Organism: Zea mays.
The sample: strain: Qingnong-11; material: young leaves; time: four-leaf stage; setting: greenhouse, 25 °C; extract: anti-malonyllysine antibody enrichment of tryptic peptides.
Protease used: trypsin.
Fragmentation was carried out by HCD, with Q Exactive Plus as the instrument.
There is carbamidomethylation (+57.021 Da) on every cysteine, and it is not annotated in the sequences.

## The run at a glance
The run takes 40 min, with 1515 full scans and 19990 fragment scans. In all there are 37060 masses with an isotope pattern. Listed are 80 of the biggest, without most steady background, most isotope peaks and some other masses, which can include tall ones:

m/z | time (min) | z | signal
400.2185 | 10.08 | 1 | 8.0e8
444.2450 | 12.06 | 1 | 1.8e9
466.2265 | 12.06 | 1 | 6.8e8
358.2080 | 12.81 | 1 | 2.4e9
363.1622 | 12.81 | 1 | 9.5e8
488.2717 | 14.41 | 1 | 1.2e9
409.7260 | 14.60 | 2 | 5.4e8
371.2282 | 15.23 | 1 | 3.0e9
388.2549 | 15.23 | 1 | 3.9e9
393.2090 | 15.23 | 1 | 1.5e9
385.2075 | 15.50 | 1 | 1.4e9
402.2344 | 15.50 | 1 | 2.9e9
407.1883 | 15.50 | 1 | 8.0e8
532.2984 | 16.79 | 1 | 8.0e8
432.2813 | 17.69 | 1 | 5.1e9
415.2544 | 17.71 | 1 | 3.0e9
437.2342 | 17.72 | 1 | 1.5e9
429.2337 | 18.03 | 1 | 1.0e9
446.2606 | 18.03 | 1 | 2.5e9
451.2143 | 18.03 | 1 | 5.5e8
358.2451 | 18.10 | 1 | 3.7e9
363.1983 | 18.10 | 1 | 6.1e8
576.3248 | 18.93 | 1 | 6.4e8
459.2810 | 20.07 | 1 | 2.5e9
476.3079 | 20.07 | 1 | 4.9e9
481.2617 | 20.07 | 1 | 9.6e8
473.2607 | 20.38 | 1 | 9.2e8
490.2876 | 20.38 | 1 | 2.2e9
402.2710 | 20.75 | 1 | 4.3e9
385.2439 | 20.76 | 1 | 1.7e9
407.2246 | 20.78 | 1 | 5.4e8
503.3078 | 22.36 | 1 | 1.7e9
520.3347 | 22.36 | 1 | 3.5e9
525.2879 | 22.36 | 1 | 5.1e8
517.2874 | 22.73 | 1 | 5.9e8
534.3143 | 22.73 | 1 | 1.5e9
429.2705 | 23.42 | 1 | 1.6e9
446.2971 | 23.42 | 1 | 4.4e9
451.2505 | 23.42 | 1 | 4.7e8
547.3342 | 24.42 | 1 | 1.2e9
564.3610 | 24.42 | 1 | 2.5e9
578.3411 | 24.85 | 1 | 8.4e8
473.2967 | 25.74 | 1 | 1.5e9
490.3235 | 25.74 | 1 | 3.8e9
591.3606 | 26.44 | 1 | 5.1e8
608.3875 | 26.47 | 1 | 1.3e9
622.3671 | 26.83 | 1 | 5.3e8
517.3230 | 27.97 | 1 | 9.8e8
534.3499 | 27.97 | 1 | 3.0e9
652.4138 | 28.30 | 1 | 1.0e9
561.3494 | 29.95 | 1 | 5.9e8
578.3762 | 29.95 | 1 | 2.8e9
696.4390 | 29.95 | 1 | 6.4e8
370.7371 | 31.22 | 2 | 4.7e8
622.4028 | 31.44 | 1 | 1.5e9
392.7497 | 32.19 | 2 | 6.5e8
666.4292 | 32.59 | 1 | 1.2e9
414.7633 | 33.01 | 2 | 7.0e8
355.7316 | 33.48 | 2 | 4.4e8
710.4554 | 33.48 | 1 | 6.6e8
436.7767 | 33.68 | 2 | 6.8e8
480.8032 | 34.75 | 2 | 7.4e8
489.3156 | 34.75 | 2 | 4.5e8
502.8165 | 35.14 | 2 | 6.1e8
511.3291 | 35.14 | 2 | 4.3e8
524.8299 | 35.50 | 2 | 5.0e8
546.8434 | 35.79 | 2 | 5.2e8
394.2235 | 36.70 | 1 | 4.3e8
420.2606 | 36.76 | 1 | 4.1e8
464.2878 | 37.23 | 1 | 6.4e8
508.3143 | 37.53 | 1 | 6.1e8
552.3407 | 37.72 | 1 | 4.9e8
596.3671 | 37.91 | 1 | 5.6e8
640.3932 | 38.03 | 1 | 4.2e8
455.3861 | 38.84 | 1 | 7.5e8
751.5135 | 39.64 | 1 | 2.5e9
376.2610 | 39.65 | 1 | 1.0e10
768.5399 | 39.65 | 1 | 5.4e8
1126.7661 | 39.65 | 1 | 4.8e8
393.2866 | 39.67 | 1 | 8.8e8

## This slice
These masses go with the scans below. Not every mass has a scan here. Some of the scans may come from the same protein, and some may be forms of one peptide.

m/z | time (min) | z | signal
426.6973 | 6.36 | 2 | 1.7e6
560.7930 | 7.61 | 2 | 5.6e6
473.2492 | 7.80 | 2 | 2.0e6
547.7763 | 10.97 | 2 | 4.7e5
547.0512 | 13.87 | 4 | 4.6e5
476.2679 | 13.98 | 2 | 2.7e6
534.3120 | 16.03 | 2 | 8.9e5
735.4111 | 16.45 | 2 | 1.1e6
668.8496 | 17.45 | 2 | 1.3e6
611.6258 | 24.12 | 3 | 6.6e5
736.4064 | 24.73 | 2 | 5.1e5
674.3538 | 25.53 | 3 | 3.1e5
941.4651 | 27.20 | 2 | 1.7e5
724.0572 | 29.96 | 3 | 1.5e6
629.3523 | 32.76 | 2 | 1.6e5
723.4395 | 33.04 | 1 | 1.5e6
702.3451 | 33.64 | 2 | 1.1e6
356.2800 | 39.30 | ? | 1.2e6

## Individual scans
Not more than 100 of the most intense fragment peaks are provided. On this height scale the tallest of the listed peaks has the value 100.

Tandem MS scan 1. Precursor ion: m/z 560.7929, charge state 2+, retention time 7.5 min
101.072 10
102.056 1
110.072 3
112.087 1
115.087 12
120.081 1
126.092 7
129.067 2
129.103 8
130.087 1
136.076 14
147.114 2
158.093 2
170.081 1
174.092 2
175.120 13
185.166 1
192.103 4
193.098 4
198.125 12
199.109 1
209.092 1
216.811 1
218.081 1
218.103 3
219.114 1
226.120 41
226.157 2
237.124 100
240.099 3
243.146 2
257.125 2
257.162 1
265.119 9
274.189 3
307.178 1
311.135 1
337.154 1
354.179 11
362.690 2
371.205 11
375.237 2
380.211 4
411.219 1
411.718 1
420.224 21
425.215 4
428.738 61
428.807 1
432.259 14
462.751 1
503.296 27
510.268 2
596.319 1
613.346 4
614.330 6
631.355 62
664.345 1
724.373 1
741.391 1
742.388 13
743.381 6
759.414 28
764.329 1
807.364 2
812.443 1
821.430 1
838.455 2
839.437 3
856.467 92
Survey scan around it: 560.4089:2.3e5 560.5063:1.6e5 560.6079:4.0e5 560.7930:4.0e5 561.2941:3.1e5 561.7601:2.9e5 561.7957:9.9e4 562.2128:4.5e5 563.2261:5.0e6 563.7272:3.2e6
Annotated peaks: 101.072 -> imm(Q) | 112.087 -> imm(R-NH3) | 129.067 -> internal-AG | 136.076 -> imm(Y) | 158.093 -> y1-NH3 | 175.120 -> y1 | 198.125 -> internal-PQ-CO | 226.120 -> internal-PQ | 237.124 -> a2 | 243.146 -> y5-H2O++ | 257.125 -> internal-QQ | 257.162 -> y2-NH3 | 265.119 -> b2 | 274.189 -> y2 | 307.178 -> y6-H2O++ | 354.179 -> internal-PQQ | 371.205 -> y7-H2O++ | 375.237 -> y3 | 380.211 -> y7++ | 420.224 -> y8-NH3++ | 425.215 -> internal-PQQA | 428.738 -> y8++ | 432.259 -> y4 | 503.296 -> y5 | 510.268 -> y9++ | 613.346 -> y6-H2O | 614.330 -> y6-NH3 | 631.355 -> y6 | 742.388 -> y7-NH3 | 743.381 -> y7-NH3 iso1 | 759.414 -> y7 | 838.455 -> y8-H2O | 839.437 -> y8-NH3 | 856.467 -> y8
Peptide matches: {"TYPQQAGTVR": 0.99}
Source protein: Eukaryotic translation initiation factor 5A (TIF5A, P80639)

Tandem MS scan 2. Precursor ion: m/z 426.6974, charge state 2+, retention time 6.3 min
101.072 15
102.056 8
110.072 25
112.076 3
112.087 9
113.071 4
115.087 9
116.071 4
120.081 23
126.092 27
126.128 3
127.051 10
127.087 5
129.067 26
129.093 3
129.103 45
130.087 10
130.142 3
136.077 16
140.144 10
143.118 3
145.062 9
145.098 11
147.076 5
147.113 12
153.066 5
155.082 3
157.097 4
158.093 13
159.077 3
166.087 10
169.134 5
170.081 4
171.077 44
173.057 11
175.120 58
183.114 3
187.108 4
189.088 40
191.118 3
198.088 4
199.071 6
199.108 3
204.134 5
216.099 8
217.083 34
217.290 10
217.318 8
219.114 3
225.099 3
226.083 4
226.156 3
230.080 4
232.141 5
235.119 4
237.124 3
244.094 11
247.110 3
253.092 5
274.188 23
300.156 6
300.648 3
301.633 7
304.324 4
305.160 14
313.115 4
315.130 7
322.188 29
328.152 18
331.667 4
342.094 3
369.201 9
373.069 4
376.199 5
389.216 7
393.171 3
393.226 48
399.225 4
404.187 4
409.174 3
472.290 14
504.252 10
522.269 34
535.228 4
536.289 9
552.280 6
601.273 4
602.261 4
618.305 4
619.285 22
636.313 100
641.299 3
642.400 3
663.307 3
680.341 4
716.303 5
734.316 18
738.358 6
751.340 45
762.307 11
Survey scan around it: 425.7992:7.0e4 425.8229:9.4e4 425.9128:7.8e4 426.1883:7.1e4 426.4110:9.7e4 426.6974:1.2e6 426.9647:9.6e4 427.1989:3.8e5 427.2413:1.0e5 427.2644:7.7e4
Annotated peaks: 102.056 -> imm(E) | 112.087 -> imm(R-NH3) | 120.081 -> imm(F) | 158.093 -> y1-NH3 | 175.120 -> y1 | 189.088 -> a2 | 191.118 -> internal-AF-CO | 199.071 -> b2-H2O | 216.099 -> internal-NE-CO | 217.083 -> b2 | 219.114 -> internal-AF | 226.083 -> internal-NE-H2O | 230.080 -> internal-DN | 244.094 -> internal-NE | 305.160 -> y2-NH3 | 313.115 -> b3-H2O | 315.130 -> internal-NEA | 322.188 -> y2 | 376.199 -> y3-NH3 | 393.226 -> y3 | 504.252 -> y4-H2O | 522.269 -> y4 | 618.305 -> y5-H2O | 619.285 -> y5-NH3 | 636.313 -> y5 | 734.316 -> y6-NH3 | 751.340 -> y6
Peptide matches: {"TDNEAFR": 0.99}
Source protein: Large ribosomal subunit protein uL5c (B6U8G6)

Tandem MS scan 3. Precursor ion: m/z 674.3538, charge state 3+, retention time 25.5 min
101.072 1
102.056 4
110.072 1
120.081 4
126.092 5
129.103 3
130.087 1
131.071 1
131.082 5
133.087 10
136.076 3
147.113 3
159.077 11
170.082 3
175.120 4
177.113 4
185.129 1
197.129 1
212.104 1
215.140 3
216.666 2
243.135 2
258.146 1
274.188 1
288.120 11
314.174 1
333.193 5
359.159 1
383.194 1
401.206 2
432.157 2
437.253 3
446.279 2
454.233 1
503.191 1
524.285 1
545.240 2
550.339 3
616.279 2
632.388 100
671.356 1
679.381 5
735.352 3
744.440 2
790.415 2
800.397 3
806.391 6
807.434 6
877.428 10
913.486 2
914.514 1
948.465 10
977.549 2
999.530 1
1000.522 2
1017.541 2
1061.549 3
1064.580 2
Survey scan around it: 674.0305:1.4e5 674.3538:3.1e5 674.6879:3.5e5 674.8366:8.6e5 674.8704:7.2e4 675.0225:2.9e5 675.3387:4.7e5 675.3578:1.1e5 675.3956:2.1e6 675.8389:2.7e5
Annotated peaks: 101.072 -> imm(Q) | 102.056 -> imm(E) | 120.081 -> imm(F) | 136.076 -> imm(Y) | 175.120 -> y1 | 274.188 -> y2 | 437.253 -> y3 | 524.285 -> b5 | 550.339 -> y4 | 671.356 -> b6 | 679.381 -> y5 | 790.415 -> y6-NH3 | 800.397 -> b7 | 807.434 -> y6 | 913.486 -> b8 | 1000.522 -> b9
Peptide matches: {"KPSPNFELSK(+86.00)QELYVR": 0.99}
Source protein: NAD(P)H-quinone oxidoreductase subunit H, chloroplastic (ndhH, P25709)

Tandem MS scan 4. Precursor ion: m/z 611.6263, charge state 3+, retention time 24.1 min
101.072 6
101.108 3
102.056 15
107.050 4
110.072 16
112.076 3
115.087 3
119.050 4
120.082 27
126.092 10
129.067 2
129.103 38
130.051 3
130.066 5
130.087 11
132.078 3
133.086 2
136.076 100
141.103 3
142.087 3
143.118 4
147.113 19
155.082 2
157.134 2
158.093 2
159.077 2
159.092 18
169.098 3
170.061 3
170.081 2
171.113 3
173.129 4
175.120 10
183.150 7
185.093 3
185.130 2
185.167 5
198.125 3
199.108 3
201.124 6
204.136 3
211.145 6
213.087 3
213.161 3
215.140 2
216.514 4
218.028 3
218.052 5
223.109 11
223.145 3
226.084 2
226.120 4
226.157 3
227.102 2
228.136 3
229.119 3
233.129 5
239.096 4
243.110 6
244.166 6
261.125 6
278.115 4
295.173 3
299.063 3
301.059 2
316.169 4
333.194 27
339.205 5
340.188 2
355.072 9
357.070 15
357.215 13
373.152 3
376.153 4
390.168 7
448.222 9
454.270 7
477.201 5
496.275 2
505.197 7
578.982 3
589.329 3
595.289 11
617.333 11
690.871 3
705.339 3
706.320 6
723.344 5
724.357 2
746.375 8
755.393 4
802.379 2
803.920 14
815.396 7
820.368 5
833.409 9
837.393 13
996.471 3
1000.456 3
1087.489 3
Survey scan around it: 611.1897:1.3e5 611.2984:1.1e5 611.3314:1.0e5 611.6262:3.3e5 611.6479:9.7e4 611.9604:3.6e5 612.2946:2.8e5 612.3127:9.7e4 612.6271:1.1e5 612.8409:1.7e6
Annotated peaks: 101.072 -> imm(Q) | 101.108 -> a1 | 102.056 -> imm(E) | 120.082 -> imm(F) | 129.103 -> y1-H2O | 130.087 -> y1-NH3 | 136.076 -> imm(Y) | 147.113 -> y1 | 159.092 -> imm(W) | 185.093 -> internal-DP-CO | 201.124 -> internal-ID-CO | 213.087 -> internal-DP | 229.119 -> internal-ID | 233.129 -> internal-PY-CO | 243.110 -> internal-NQ | 261.125 -> internal-PY | 278.115 -> internal-YN | 316.169 -> y2-NH3 | 333.194 -> y2 | 339.205 -> b3-H2O | 340.188 -> b3-NH3 | 357.215 -> b3 | 376.153 -> internal-DPY | 390.168 -> internal-PYE | 448.222 -> y3 | 454.270 -> b4 | 477.201 -> internal-PYES | 505.197 -> internal-DPYE | 589.329 -> a5 | 595.289 -> y4 | 617.333 -> b5 | 705.339 -> y5-H2O | 706.320 -> y5-NH3 | 723.344 -> y5 | 724.357 -> y5 iso1 | 746.375 -> b6 | 815.396 -> b7-H2O | 820.368 -> y6-NH3 | 833.409 -> b7 | 837.393 -> y6 | 996.471 -> b8 | 1000.456 -> y7 | 1087.489 -> y8
Peptide matches: {"KIDPYESYNQFDWK": 0.99}
Source protein: NAD(P)H-quinone oxidoreductase subunit H, chloroplastic (ndhH, P25709)

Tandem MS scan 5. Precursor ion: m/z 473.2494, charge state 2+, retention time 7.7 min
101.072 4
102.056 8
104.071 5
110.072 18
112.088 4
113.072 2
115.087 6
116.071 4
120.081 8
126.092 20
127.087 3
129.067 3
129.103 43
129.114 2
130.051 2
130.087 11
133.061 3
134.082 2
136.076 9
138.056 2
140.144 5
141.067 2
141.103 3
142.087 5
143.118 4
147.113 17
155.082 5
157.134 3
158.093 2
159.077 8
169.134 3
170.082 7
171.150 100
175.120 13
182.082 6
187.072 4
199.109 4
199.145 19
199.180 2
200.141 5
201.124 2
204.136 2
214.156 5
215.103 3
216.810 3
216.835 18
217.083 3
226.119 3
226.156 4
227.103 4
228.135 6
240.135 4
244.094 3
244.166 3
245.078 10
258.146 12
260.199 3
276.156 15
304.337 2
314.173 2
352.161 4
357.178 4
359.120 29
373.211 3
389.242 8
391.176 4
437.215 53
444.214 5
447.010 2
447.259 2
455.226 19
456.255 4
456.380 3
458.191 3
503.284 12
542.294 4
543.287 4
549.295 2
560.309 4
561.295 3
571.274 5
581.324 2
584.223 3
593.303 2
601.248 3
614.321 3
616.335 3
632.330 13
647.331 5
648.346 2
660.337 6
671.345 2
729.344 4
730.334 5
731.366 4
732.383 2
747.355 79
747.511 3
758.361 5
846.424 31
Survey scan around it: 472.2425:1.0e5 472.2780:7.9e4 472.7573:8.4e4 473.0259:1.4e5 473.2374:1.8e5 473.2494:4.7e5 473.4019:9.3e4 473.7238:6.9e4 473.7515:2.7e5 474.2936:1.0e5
Annotated peaks: 102.056 -> imm(E) | 129.103 -> y1-H2O | 130.087 -> y1-NH3 | 147.113 -> y1 | 171.150 -> a2 | 199.145 -> b2 | 258.146 -> y2-H2O | 276.156 -> y2 | 314.173 -> b3 | 357.178 -> internal-ENL | 359.120 -> internal-DEN | 389.242 -> y3 | 458.191 -> internal-VDEN | 503.284 -> y4 | 614.321 -> y5-H2O | 632.330 -> y5 | 729.344 -> y6-H2O | 730.334 -> y6-NH3 | 747.355 -> y6 | 846.424 -> y7
Peptide matches: {"VVDENLEK": 0.99}
Source protein: Glutathione S-transferase 1 (GST1, P12653)

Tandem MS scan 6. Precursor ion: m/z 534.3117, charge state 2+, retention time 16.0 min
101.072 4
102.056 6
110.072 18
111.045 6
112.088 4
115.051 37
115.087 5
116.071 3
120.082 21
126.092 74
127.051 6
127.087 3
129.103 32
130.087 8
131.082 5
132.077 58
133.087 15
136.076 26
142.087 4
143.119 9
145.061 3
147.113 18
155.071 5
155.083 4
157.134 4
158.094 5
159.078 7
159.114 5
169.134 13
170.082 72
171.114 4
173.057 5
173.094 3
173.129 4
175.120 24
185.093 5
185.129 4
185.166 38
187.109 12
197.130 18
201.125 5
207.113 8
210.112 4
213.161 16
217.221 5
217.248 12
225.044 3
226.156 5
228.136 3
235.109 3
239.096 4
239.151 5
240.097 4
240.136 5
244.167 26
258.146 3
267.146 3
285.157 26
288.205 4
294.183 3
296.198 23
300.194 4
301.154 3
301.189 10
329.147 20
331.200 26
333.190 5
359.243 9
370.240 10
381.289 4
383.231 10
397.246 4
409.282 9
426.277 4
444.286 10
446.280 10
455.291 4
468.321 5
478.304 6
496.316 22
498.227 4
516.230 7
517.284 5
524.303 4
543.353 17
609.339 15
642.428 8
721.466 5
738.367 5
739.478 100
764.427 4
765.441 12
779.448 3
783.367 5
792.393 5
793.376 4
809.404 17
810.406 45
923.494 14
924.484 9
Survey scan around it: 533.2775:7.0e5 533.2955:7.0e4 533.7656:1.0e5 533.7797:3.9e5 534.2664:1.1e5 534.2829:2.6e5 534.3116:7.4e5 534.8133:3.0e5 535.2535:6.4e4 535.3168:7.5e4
Annotated peaks: 115.051 -> b2 | 129.103 -> y1-H2O | 130.087 -> y1-NH3 | 147.113 -> y1 | 226.156 -> y2-H2O | 244.167 -> y2 | 296.198 -> internal-PVV | 300.194 -> internal-VLS | 301.154 -> a3 | 329.147 -> b3 | 331.200 -> y3 | 370.240 -> y7++ | 397.246 -> internal-VLSP | 409.282 -> internal-PVVL | 426.277 -> y4-H2O | 444.286 -> y4 | 496.316 -> internal-PVVLS | 543.353 -> y5 | 642.428 -> y6 | 721.466 -> y7-H2O | 739.478 -> y7
Peptide matches: {"GGK(+86.00)PVVLSPK": 0.99}
Source protein: Very-long-chain enoyl-CoA reductase (ECR, A0A3L6DJ49)

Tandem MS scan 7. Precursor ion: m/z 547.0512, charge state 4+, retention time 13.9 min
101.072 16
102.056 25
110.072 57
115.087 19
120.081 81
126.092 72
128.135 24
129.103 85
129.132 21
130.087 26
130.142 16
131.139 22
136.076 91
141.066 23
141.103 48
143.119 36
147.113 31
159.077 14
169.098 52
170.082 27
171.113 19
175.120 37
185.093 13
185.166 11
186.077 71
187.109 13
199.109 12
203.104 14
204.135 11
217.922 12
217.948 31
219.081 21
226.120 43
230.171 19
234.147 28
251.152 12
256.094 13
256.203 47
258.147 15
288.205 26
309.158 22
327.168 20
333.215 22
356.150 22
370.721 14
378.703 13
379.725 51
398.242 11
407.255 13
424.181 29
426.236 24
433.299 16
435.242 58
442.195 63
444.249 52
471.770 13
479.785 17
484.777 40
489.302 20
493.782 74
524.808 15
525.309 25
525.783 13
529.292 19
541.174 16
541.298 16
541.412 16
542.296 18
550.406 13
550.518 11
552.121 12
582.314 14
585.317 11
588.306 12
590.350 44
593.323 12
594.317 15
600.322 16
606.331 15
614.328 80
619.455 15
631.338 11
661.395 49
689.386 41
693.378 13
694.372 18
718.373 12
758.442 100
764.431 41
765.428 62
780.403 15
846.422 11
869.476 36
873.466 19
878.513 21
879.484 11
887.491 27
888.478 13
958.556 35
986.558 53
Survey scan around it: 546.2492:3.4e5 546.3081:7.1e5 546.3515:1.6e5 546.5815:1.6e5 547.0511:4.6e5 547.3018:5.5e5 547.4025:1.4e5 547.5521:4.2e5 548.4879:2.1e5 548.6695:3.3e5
Annotated peaks: 110.072 -> imm(H) | 129.103 -> y1-H2O | 130.087 -> y1-NH3 | 147.113 -> y1 | 204.135 -> b3++ | 226.120 -> internal-GAP | 234.147 -> y2 | 251.152 -> b2 | 258.147 -> internal-TGV | 327.168 -> internal-GAPT | 333.215 -> y3 | 370.721 -> y8-H2O++ | 379.725 -> y8++ | 407.255 -> b3 | 426.236 -> internal-PATGV | 435.242 -> b9-H2O++ | 442.195 -> internal-PAGTD | 444.249 -> b9++ | 484.777 -> b10-H2O++ | 489.302 -> y5 | 493.782 -> b10++ | 525.309 -> internal-PATGVV | 585.317 -> b19+++ | 590.350 -> y6 | 600.322 -> y13++ | 606.331 -> b13++ | 661.395 -> y7 | 689.386 -> b7 | 758.442 -> y8 | 869.476 -> b9-H2O | 873.466 -> y9 | 887.491 -> b9 | 958.556 -> a10 | 986.558 -> b10
Peptide matches: {"IHRPGGAPTVPAGTDPATGVVSK": 0.99}
Source protein: demethylphylloquinone reductase (LOC100282489, A0A804QWE0)

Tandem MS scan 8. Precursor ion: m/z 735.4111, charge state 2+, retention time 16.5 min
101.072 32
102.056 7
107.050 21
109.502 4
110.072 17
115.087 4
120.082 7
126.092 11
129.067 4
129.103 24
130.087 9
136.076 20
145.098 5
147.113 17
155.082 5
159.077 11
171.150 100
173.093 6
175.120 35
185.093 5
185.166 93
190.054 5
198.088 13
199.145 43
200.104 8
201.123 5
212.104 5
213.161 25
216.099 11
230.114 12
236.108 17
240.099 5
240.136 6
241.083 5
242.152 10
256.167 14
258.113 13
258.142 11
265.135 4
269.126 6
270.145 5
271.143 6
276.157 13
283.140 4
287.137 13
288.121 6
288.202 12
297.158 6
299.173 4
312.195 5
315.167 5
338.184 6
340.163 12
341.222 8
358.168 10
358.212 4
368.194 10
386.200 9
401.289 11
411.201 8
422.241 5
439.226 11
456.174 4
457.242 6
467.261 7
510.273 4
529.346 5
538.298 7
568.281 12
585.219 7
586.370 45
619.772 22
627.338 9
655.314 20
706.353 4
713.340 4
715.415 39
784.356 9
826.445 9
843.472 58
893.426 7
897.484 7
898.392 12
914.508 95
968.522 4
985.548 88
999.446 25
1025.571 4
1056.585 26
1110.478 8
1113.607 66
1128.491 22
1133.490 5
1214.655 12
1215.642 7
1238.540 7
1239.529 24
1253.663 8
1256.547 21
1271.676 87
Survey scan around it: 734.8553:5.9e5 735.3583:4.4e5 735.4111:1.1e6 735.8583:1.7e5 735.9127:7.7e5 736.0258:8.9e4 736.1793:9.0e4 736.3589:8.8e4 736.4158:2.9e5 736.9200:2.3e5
Annotated peaks: 101.072 -> imm(Q) | 102.056 -> imm(E) | 129.067 -> internal-GA | 159.077 -> internal-GT | 171.150 -> a2 | 175.120 -> y1 | 198.088 -> internal-GTG-H2O | 199.145 -> b2 | 200.104 -> internal-AQ | 212.104 -> internal-TGA-H2O | 216.099 -> internal-GTG | 230.114 -> internal-TGA | 240.099 -> internal-QE-H2O | 240.136 -> internal-VGT-H2O | 242.152 -> internal-QL | 256.167 -> b3 | 258.113 -> internal-QE | 258.142 -> internal-VGT | 271.143 -> internal-AAQ | 287.137 -> internal-GTGA | 288.202 -> y2 | 299.173 -> internal-GQL | 315.167 -> internal-VGTG | 401.289 -> y3 | 422.241 -> y7++ | 467.261 -> b6-H2O | 529.346 -> y4 | 538.298 -> b7-H2O | 586.370 -> y5 | 715.415 -> y6 | 826.445 -> y7-NH3 | 843.472 -> y7 | 897.484 -> y8-NH3 | 914.508 -> y8 | 968.522 -> y9-NH3 | 985.548 -> y9 | 1056.585 -> y10 | 1113.607 -> y11 | 1214.655 -> y12 | 1215.642 -> y12 iso1 | 1253.663 -> y13-H2O | 1271.676 -> y13
Peptide matches: {"VVGTGAAAQEGQLIR": 0.99}
Source protein: peptidylprolyl isomerase (A0A804R572)

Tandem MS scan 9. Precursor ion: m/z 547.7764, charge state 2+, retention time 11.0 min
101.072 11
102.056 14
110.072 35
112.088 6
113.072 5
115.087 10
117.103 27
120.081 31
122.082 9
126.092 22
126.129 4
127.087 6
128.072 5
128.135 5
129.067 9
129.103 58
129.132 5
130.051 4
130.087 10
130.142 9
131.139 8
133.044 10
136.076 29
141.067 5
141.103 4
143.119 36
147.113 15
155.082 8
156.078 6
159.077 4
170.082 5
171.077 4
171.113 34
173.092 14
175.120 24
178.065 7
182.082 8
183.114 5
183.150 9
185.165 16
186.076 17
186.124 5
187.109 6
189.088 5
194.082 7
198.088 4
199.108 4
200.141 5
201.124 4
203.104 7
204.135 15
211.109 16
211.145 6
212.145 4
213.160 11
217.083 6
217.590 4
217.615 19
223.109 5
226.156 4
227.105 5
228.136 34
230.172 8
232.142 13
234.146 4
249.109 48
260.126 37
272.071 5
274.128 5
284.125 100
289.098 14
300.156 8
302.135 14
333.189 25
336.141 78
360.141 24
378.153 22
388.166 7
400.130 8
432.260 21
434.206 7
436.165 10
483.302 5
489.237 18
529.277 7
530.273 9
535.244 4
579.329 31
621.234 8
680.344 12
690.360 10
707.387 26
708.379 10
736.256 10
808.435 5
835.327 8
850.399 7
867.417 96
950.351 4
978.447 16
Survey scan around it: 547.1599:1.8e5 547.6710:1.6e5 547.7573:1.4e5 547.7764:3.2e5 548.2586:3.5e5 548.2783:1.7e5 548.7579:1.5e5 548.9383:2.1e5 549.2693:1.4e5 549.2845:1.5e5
Annotated peaks: 101.072 -> imm(Q) | 112.088 -> imm(R-NH3) | 120.081 -> imm(F) | 133.044 -> imm(C(cam)) | 175.120 -> y1 | 200.141 -> a2 | 211.109 -> b2-NH3 | 228.136 -> b2 | 232.142 -> y2 | 333.189 -> y3 | 388.166 -> b3 | 432.260 -> y4 | 434.206 -> y7++ | 436.165 -> internal-CQF | 489.237 -> y8-H2O++ | 535.244 -> internal-CQFV | 579.329 -> y5 | 690.360 -> y6-NH3 | 707.387 -> y6 | 708.379 -> y6 iso1 | 850.399 -> y7-NH3 | 867.417 -> y7 | 978.447 -> y8-NH3
Peptide matches: {"VQCQFVTGR": 0.99}
Source protein: Peroxidase (Zm00014a_014490, A0A8J8XKM9)

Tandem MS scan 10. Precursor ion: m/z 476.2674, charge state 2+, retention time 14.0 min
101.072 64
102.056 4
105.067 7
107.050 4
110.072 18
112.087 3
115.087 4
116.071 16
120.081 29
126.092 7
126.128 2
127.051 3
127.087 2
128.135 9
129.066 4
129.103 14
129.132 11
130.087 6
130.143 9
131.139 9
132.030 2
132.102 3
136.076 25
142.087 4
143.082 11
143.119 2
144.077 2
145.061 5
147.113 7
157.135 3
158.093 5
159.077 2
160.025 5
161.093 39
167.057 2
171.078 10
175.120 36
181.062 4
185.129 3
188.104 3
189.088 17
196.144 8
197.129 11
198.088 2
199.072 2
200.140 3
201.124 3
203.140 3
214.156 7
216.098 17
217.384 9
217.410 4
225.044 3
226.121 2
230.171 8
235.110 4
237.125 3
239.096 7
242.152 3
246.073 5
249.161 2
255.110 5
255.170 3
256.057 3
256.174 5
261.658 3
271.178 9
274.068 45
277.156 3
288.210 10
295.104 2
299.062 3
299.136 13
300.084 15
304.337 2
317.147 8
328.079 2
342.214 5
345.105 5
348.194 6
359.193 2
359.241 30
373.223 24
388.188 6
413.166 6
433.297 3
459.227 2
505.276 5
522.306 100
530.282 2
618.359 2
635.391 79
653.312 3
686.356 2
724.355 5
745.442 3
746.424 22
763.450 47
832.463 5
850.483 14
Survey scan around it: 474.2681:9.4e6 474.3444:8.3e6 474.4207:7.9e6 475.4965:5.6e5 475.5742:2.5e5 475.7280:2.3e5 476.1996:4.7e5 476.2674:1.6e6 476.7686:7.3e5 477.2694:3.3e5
Annotated peaks: 101.072 -> imm(Q) | 112.087 -> imm(R-NH3) | 136.076 -> imm(Y) | 157.135 -> internal-AI-CO | 158.093 -> y1-NH3 | 161.093 -> a2 | 171.078 -> b2-H2O | 175.120 -> y1 | 185.129 -> internal-AI | 188.104 -> internal-SQ-CO | 189.088 -> b2 | 198.088 -> internal-SQ-H2O | 214.156 -> internal-QI-CO | 216.098 -> internal-SQ | 235.110 -> internal-YA | 242.152 -> internal-QI | 249.161 -> internal-IY-CO | 261.658 -> y4++ | 271.178 -> y2-NH3 | 277.156 -> internal-IY | 299.136 -> b3-H2O | 317.147 -> b3 | 342.214 -> y3-NH3 | 348.194 -> internal-IYA | 359.241 -> y3 | 505.276 -> y4-NH3 | 522.306 -> y4 | 618.359 -> y5-NH3 | 635.391 -> y5 | 746.424 -> y6-NH3 | 763.450 -> y6 | 850.483 -> y7
Peptide matches: {"TSQIYAIR": 0.99}
Source protein: 40S ribosomal protein S16 (RPS16A_3, A0A3L6FDU2)

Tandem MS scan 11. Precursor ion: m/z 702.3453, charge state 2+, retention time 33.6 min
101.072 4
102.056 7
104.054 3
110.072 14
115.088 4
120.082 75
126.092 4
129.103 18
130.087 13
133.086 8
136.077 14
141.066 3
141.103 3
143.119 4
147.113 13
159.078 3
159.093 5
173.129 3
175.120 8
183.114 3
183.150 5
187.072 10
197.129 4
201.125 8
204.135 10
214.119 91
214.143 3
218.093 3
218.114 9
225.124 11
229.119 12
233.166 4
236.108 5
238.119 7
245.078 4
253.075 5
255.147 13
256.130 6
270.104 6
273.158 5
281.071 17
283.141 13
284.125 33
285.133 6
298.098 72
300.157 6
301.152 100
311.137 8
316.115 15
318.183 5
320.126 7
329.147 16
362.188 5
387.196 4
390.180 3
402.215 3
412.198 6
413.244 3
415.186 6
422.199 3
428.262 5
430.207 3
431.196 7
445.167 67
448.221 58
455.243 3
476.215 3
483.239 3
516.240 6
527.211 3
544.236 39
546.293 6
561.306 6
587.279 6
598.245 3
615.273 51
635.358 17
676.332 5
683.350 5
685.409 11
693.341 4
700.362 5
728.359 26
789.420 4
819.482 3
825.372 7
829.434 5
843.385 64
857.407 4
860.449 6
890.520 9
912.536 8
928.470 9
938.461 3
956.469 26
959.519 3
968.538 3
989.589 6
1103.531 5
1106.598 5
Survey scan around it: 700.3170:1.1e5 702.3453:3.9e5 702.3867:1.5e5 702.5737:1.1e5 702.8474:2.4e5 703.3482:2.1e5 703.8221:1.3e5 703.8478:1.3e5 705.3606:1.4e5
Annotated peaks: 110.072 -> imm(H) | 120.082 -> imm(F) | 129.103 -> y1-H2O | 130.087 -> y1-NH3 | 147.113 -> y1 | 201.125 -> internal-ID-CO | 204.135 -> y2 | 229.119 -> internal-ID | 270.104 -> a2 | 283.141 -> y3-H2O | 284.125 -> y3-NH3 | 285.133 -> internal-HF | 298.098 -> b2 | 300.157 -> internal-AID | 301.152 -> y3 | 318.183 -> internal-FVA | 413.244 -> internal-AIDI | 422.199 -> b7++ | 430.207 -> y4-H2O | 431.196 -> y4-NH3 | 445.167 -> b3 | 448.221 -> y4 | 455.243 -> internal-HFVA | 516.240 -> a4 | 544.236 -> b4 | 561.306 -> y5 | 587.279 -> a5 | 615.273 -> b5 | 676.332 -> y6 | 693.341 -> prec-H2O++ | 700.362 -> a6 | 728.359 -> b6 | 789.420 -> y7 | 825.372 -> b7-H2O | 843.385 -> b7 | 860.449 -> y8 | 928.470 -> a8 | 938.461 -> b8-H2O | 956.469 -> b8 | 959.519 -> y9 | 1103.531 -> b9 | 1106.598 -> y10
Peptide matches: {"CHFVAIDIFN(-17.03)GK": 0.75}
Source protein: Eukaryotic translation initiation factor 5A (TIF5A, P80639), if the peptide is right

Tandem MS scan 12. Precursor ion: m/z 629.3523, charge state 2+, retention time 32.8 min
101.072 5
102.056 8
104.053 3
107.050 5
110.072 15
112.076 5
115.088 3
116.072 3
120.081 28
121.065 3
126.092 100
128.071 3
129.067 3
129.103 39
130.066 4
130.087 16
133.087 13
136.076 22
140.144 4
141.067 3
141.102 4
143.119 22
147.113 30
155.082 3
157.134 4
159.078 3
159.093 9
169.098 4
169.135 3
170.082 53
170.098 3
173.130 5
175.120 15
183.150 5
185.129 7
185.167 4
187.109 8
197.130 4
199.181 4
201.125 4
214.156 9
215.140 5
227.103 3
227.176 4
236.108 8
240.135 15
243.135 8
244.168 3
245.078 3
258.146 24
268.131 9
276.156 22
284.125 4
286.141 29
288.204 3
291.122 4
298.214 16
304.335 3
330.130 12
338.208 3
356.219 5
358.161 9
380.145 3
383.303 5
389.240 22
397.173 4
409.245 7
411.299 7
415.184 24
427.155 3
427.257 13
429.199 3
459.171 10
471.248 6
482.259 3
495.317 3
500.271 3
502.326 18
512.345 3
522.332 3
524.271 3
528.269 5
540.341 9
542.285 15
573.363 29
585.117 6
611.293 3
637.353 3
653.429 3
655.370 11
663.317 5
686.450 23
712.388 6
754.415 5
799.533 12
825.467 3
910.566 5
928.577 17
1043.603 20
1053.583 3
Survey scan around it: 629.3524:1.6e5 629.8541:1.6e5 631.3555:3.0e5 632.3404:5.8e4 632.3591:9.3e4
Annotated peaks: 102.056 -> imm(E) | 129.103 -> y1-H2O | 130.087 -> y1-NH3 | 147.113 -> y1 | 187.109 -> a1 | 258.146 -> y2-H2O | 276.156 -> y2 | 298.214 -> internal-LLA | 330.130 -> b2 | 338.208 -> internal-ELL-H2O | 356.219 -> internal-ELL | 358.161 -> internal-DEL | 389.240 -> y3 | 411.299 -> internal-LLAL | 427.257 -> internal-ELLA | 459.171 -> b3 | 471.248 -> internal-DELL | 502.326 -> y4 | 573.363 -> y5 | 686.450 -> y6 | 799.533 -> y7 | 910.566 -> y8-H2O | 928.577 -> y8 | 1043.603 -> y9
Peptide matches: {"K(+86.00)DELLALIEK": 0.99}
Source protein: Phloem sap 13 kDa protein 1 (TRXH_0, A0A3L6DX16)

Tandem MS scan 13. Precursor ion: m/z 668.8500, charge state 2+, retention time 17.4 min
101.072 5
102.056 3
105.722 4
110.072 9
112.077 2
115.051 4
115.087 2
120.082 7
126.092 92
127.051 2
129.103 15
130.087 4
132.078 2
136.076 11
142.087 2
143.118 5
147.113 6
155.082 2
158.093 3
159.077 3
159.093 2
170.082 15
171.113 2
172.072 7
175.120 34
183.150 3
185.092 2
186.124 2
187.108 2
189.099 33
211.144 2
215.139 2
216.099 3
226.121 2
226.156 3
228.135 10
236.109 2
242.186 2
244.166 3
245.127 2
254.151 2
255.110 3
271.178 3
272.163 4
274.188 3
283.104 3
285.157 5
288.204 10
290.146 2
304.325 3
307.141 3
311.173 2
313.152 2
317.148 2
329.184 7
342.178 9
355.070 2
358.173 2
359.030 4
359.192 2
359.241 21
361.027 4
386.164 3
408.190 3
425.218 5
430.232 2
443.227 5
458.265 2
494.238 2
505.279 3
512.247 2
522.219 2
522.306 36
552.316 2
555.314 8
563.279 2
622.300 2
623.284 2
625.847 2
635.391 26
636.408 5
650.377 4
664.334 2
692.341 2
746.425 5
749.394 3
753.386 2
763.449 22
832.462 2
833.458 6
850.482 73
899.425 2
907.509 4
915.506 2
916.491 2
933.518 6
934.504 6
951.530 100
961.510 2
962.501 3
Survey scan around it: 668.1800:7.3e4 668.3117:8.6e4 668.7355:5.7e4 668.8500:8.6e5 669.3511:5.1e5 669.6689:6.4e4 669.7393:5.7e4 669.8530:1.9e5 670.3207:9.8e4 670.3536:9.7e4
Relative to scan 10, the neutral mass is about 385.17 Da heavier. Recurring here: scan 10's y1, y3, y4, y5, y6 and y7.
Annotated peaks: 101.072 -> imm(Q) | 115.051 -> b2 | 136.076 -> imm(Y) | 158.093 -> y1-NH3 | 172.072 -> b3 | 175.120 -> y1 | 216.099 -> internal-SQ | 271.178 -> y2-NH3 | 288.204 -> y2 | 311.173 -> internal-SQI-H2O | 317.148 -> internal-TSQ | 329.184 -> internal-SQI | 358.173 -> a4 | 359.241 -> y3 | 386.164 -> b4 | 430.232 -> internal-TSQI | 505.279 -> y4-NH3 | 522.306 -> y4 | 635.391 -> y5 | 746.425 -> y6-NH3 | 763.449 -> y6 | 833.458 -> y7-NH3 | 850.482 -> y7 | 933.518 -> y8-H2O | 934.504 -> y8-NH3 | 951.530 -> y8
Peptide matches: {"GGGK(+86.00)TSQIYAIR": 0.99}
Source protein: 40S ribosomal protein S16 (RPS16A_3, A0A3L6FDU2)

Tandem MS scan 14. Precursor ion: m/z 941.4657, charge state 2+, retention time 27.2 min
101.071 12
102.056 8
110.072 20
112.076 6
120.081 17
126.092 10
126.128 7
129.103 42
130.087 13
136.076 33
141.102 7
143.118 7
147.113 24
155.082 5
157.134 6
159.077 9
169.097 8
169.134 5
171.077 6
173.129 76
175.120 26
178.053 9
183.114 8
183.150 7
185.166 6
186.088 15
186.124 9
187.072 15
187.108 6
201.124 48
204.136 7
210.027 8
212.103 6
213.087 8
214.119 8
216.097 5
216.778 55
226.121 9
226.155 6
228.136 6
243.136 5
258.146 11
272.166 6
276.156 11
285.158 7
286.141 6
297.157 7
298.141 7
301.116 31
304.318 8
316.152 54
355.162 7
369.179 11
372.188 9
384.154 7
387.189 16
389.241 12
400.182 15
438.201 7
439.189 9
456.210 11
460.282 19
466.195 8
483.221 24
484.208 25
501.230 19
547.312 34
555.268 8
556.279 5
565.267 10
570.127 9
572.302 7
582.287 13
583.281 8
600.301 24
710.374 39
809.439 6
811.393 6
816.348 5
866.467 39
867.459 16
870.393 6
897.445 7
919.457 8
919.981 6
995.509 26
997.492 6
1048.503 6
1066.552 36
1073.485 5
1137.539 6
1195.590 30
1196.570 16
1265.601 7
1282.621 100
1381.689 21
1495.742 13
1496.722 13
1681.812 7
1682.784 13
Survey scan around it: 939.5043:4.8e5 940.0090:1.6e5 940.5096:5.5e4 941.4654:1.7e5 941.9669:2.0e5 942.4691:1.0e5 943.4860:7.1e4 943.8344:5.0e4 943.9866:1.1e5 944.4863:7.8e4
Annotated peaks: 102.056 -> imm(E) | 129.103 -> y1-H2O | 130.087 -> y1-NH3 | 136.076 -> imm(Y) | 147.113 -> y1 | 159.077 -> internal-SA | 169.097 -> internal-VS-H2O | 173.129 -> a2 | 183.114 -> b2-H2O | 186.088 -> internal-AN | 186.124 -> internal-NV-CO | 187.072 -> internal-DA | 187.108 -> internal-VS | 201.124 -> b2 | 214.119 -> internal-NV | 243.136 -> internal-LE | 258.146 -> y2-H2O | 272.166 -> internal-SAL | 276.156 -> y2 | 285.158 -> internal-ANV | 286.141 -> internal-VDA | 298.141 -> b3-H2O | 301.116 -> internal-DAN | 316.152 -> b3 | 369.179 -> b4-H2O | 372.188 -> internal-ANVS | 387.189 -> b4 | 389.241 -> y3 | 400.182 -> internal-VDAN | 460.282 -> y4 | 483.221 -> b5-H2O | 484.208 -> b5-NH3 | 501.230 -> b5 | 547.312 -> y5 | 572.302 -> a6 | 582.287 -> b6-H2O | 583.281 -> b6-NH3 | 600.301 -> b6 | 710.374 -> y6 | 809.439 -> y7 | 866.467 -> y8 | 867.459 -> y8 iso1 | 870.393 -> b9-NH3 | 995.509 -> y9 | 1066.552 -> y10 | 1073.485 -> b11 | 1195.590 -> y11 | 1265.601 -> y12-NH3 | 1282.621 -> y12 | 1381.689 -> y13 | 1495.742 -> y14 | 1496.722 -> y14 iso1 | 1681.812 -> y16
Peptide matches: {"TVDANVSEAEGVYSALEK": 0.99}
Source protein: Transaldolase 2 (B6TS84)

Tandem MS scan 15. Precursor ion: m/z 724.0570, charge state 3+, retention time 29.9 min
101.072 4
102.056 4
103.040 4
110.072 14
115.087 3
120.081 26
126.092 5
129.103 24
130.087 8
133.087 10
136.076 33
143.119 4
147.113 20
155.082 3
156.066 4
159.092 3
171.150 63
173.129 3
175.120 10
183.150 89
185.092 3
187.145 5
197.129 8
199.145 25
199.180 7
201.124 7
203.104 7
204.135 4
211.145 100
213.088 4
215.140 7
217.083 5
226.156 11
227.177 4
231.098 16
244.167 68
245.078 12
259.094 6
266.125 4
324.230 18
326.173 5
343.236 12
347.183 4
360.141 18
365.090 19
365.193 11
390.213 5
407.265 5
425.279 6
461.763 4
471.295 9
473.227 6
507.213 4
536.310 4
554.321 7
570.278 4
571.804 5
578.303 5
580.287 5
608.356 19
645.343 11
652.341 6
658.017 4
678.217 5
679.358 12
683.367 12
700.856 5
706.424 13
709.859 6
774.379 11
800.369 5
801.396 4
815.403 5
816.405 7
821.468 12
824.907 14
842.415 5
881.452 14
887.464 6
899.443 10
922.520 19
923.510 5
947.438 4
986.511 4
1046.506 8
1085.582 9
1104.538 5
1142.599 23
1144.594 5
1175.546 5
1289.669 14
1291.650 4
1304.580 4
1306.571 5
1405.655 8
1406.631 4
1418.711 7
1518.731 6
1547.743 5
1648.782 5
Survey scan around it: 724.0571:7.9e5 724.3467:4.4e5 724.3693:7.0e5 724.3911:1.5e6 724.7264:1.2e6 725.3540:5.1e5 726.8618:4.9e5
Annotated peaks: 101.072 -> imm(Q) | 102.056 -> imm(E) | 110.072 -> imm(H) | 120.081 -> imm(F) | 129.103 -> y1-H2O | 130.087 -> y1-NH3 | 136.076 -> imm(Y) | 147.113 -> y1 | 171.150 -> a2 | 183.150 -> internal-PL-CO | 187.145 -> internal-IT-CO | 197.129 -> internal-VP | 199.145 -> b2 | 199.180 -> internal-LI-CO | 203.104 -> internal-TE-CO | 211.145 -> internal-PL | 213.088 -> internal-TE-H2O | 215.140 -> internal-IT | 226.156 -> y2-H2O | 227.177 -> internal-LI | 231.098 -> internal-TE | 244.167 -> y2 | 259.094 -> internal-EE | 266.125 -> internal-HQ | 324.230 -> internal-PLI | 343.236 -> y3 | 360.141 -> internal-TEE | 365.193 -> internal-VHQ | 425.279 -> internal-PLIT | 461.763 -> y8++ | 471.295 -> y4 | 473.227 -> internal-ITEE | 507.213 -> internal-TEEF | 554.321 -> internal-PLITE | 571.804 -> y10++ | 608.356 -> y5 | 645.343 -> y11++ | 658.017 -> y17+++ | 683.367 -> internal-PLITEE | 700.856 -> y12-H2O++ | 709.859 -> y12++ | 774.379 -> y13++ | 821.468 -> y7 | 824.907 -> y14++ | 881.452 -> y15++ | 922.520 -> y8 | 923.510 -> y8 iso1 | 986.511 -> y17++ | 1085.582 -> b10 | 1142.599 -> y10 | 1289.669 -> y11 | 1418.711 -> y12 | 1547.743 -> y13
Peptide matches: {"VVPLITEEFGYTNVHQVPK": 0.99}
Source protein: Large ribosomal subunit protein uL5c (B6U8G6)

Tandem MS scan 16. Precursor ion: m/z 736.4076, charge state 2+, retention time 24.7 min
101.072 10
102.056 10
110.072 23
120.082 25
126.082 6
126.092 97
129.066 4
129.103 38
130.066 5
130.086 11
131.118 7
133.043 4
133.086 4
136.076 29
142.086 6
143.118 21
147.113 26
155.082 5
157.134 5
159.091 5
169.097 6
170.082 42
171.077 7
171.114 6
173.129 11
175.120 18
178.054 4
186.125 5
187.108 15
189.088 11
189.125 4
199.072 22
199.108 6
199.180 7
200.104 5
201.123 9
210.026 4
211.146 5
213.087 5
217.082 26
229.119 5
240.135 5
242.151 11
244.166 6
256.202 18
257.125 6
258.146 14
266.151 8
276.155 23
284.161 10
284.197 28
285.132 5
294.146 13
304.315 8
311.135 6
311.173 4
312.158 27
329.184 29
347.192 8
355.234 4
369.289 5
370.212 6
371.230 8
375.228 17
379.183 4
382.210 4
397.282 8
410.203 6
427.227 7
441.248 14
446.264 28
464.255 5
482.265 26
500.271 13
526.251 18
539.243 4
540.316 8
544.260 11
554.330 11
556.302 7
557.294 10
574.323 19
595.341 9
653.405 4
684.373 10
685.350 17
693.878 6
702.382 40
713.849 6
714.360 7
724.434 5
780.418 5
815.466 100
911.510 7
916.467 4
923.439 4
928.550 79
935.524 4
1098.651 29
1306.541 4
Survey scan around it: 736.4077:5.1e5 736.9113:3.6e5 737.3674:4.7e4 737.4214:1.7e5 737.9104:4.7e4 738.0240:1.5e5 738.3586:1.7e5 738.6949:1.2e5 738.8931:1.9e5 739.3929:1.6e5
Annotated peaks: 101.072 -> imm(Q) | 102.056 -> a1 | 129.103 -> y1-H2O | 130.086 -> y1-NH3 | 147.113 -> y1 | 189.088 -> a2 | 199.072 -> b2-H2O | 217.082 -> b2 | 258.146 -> y2-H2O | 276.155 -> y2 | 312.158 -> b3-H2O | 355.234 -> internal-IIQ | 370.212 -> internal-IQQ | 375.228 -> y3 | 427.227 -> internal-QQAV | 441.248 -> internal-IQQA | 446.264 -> y4 | 526.251 -> b4-H2O | 544.260 -> b4 | 557.294 -> y5-NH3 | 574.323 -> y5 | 684.373 -> y6-H2O | 685.350 -> y6-NH3 | 702.382 -> y6 | 815.466 -> y7 | 928.550 -> y8
Peptide matches: {"ESIK(+86.00)IIQQAVEK": 0.99}
Source protein: NAD(P)H-quinone oxidoreductase subunit H, chloroplastic (ndhH, P25709)

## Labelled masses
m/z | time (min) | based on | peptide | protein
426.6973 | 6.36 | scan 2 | TDNEAFR | Large ribosomal subunit protein uL5c (B6U8G6)
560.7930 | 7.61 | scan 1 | TYPQQAGTVR | TIF5A
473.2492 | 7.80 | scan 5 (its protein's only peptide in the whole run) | VVDENLEK | GST1 (rests on one peptide)
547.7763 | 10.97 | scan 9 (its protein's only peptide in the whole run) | VQCQFVTGR | Peroxidase (A0A8J8XKM9) (rests on one peptide)
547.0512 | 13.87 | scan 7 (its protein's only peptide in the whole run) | IHRPGGAPTVPAGTDPATGVVSK | demethylphylloquinone reductase (A0A804QWE0) (rests on one peptide)
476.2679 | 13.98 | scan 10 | TSQIYAIR | 40S ribosomal protein S16 (A0A3L6FDU2)
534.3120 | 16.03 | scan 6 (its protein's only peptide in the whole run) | GGK(+86.00)PVVLSPK | ECR (rests on one peptide)
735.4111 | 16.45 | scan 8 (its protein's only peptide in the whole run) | VVGTGAAAQEGQLIR | peptidylprolyl isomerase (A0A804R572) (rests on one peptide)
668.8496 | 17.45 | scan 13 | GGGK(+86.00)TSQIYAIR | 40S ribosomal protein S16 (A0A3L6FDU2)
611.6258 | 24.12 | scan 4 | KIDPYESYNQFDWK | ndhH
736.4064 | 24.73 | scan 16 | ESIK(+86.00)IIQQAVEK | ndhH
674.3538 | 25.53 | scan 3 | KPSPNFELSK(+86.00)QELYVR | ndhH
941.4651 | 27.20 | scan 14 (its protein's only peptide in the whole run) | TVDANVSEAEGVYSALEK | Transaldolase 2 (B6TS84) (rests on one peptide)
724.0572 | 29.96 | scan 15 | VVPLITEEFGYTNVHQVPK | Large ribosomal subunit protein uL5c (B6U8G6)
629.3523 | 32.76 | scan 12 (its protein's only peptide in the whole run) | K(+86.00)DELLALIEK | Phloem sap 13 kDa protein 1 (A0A3L6DX16) (rests on one peptide)
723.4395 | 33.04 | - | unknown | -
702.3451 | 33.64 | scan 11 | CHFVAIDIFN(-17.03)GK (uncertain) | TIF5A, if the peptide is right
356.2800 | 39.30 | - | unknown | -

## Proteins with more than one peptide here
- Scans 2 and 15: 2 peptides of Large ribosomal subunit protein uL5c (B6U8G6). These scans cover residues 87-105 and 237-243 of its 283 residues.
- Scans 3, 4 and 16: 3 peptides of NAD(P)H-quinone oxidoreductase subunit H, chloroplastic (ndhH, P25709). These scans cover residues 235-248, 270-281 and 314-329 of its 393 residues.
- Scans 10 and 13: 2 peptides of 40S ribosomal protein S16 (RPS16A_3, A0A3L6FDU2). These scans cover residues 77-88 of its 149 residues.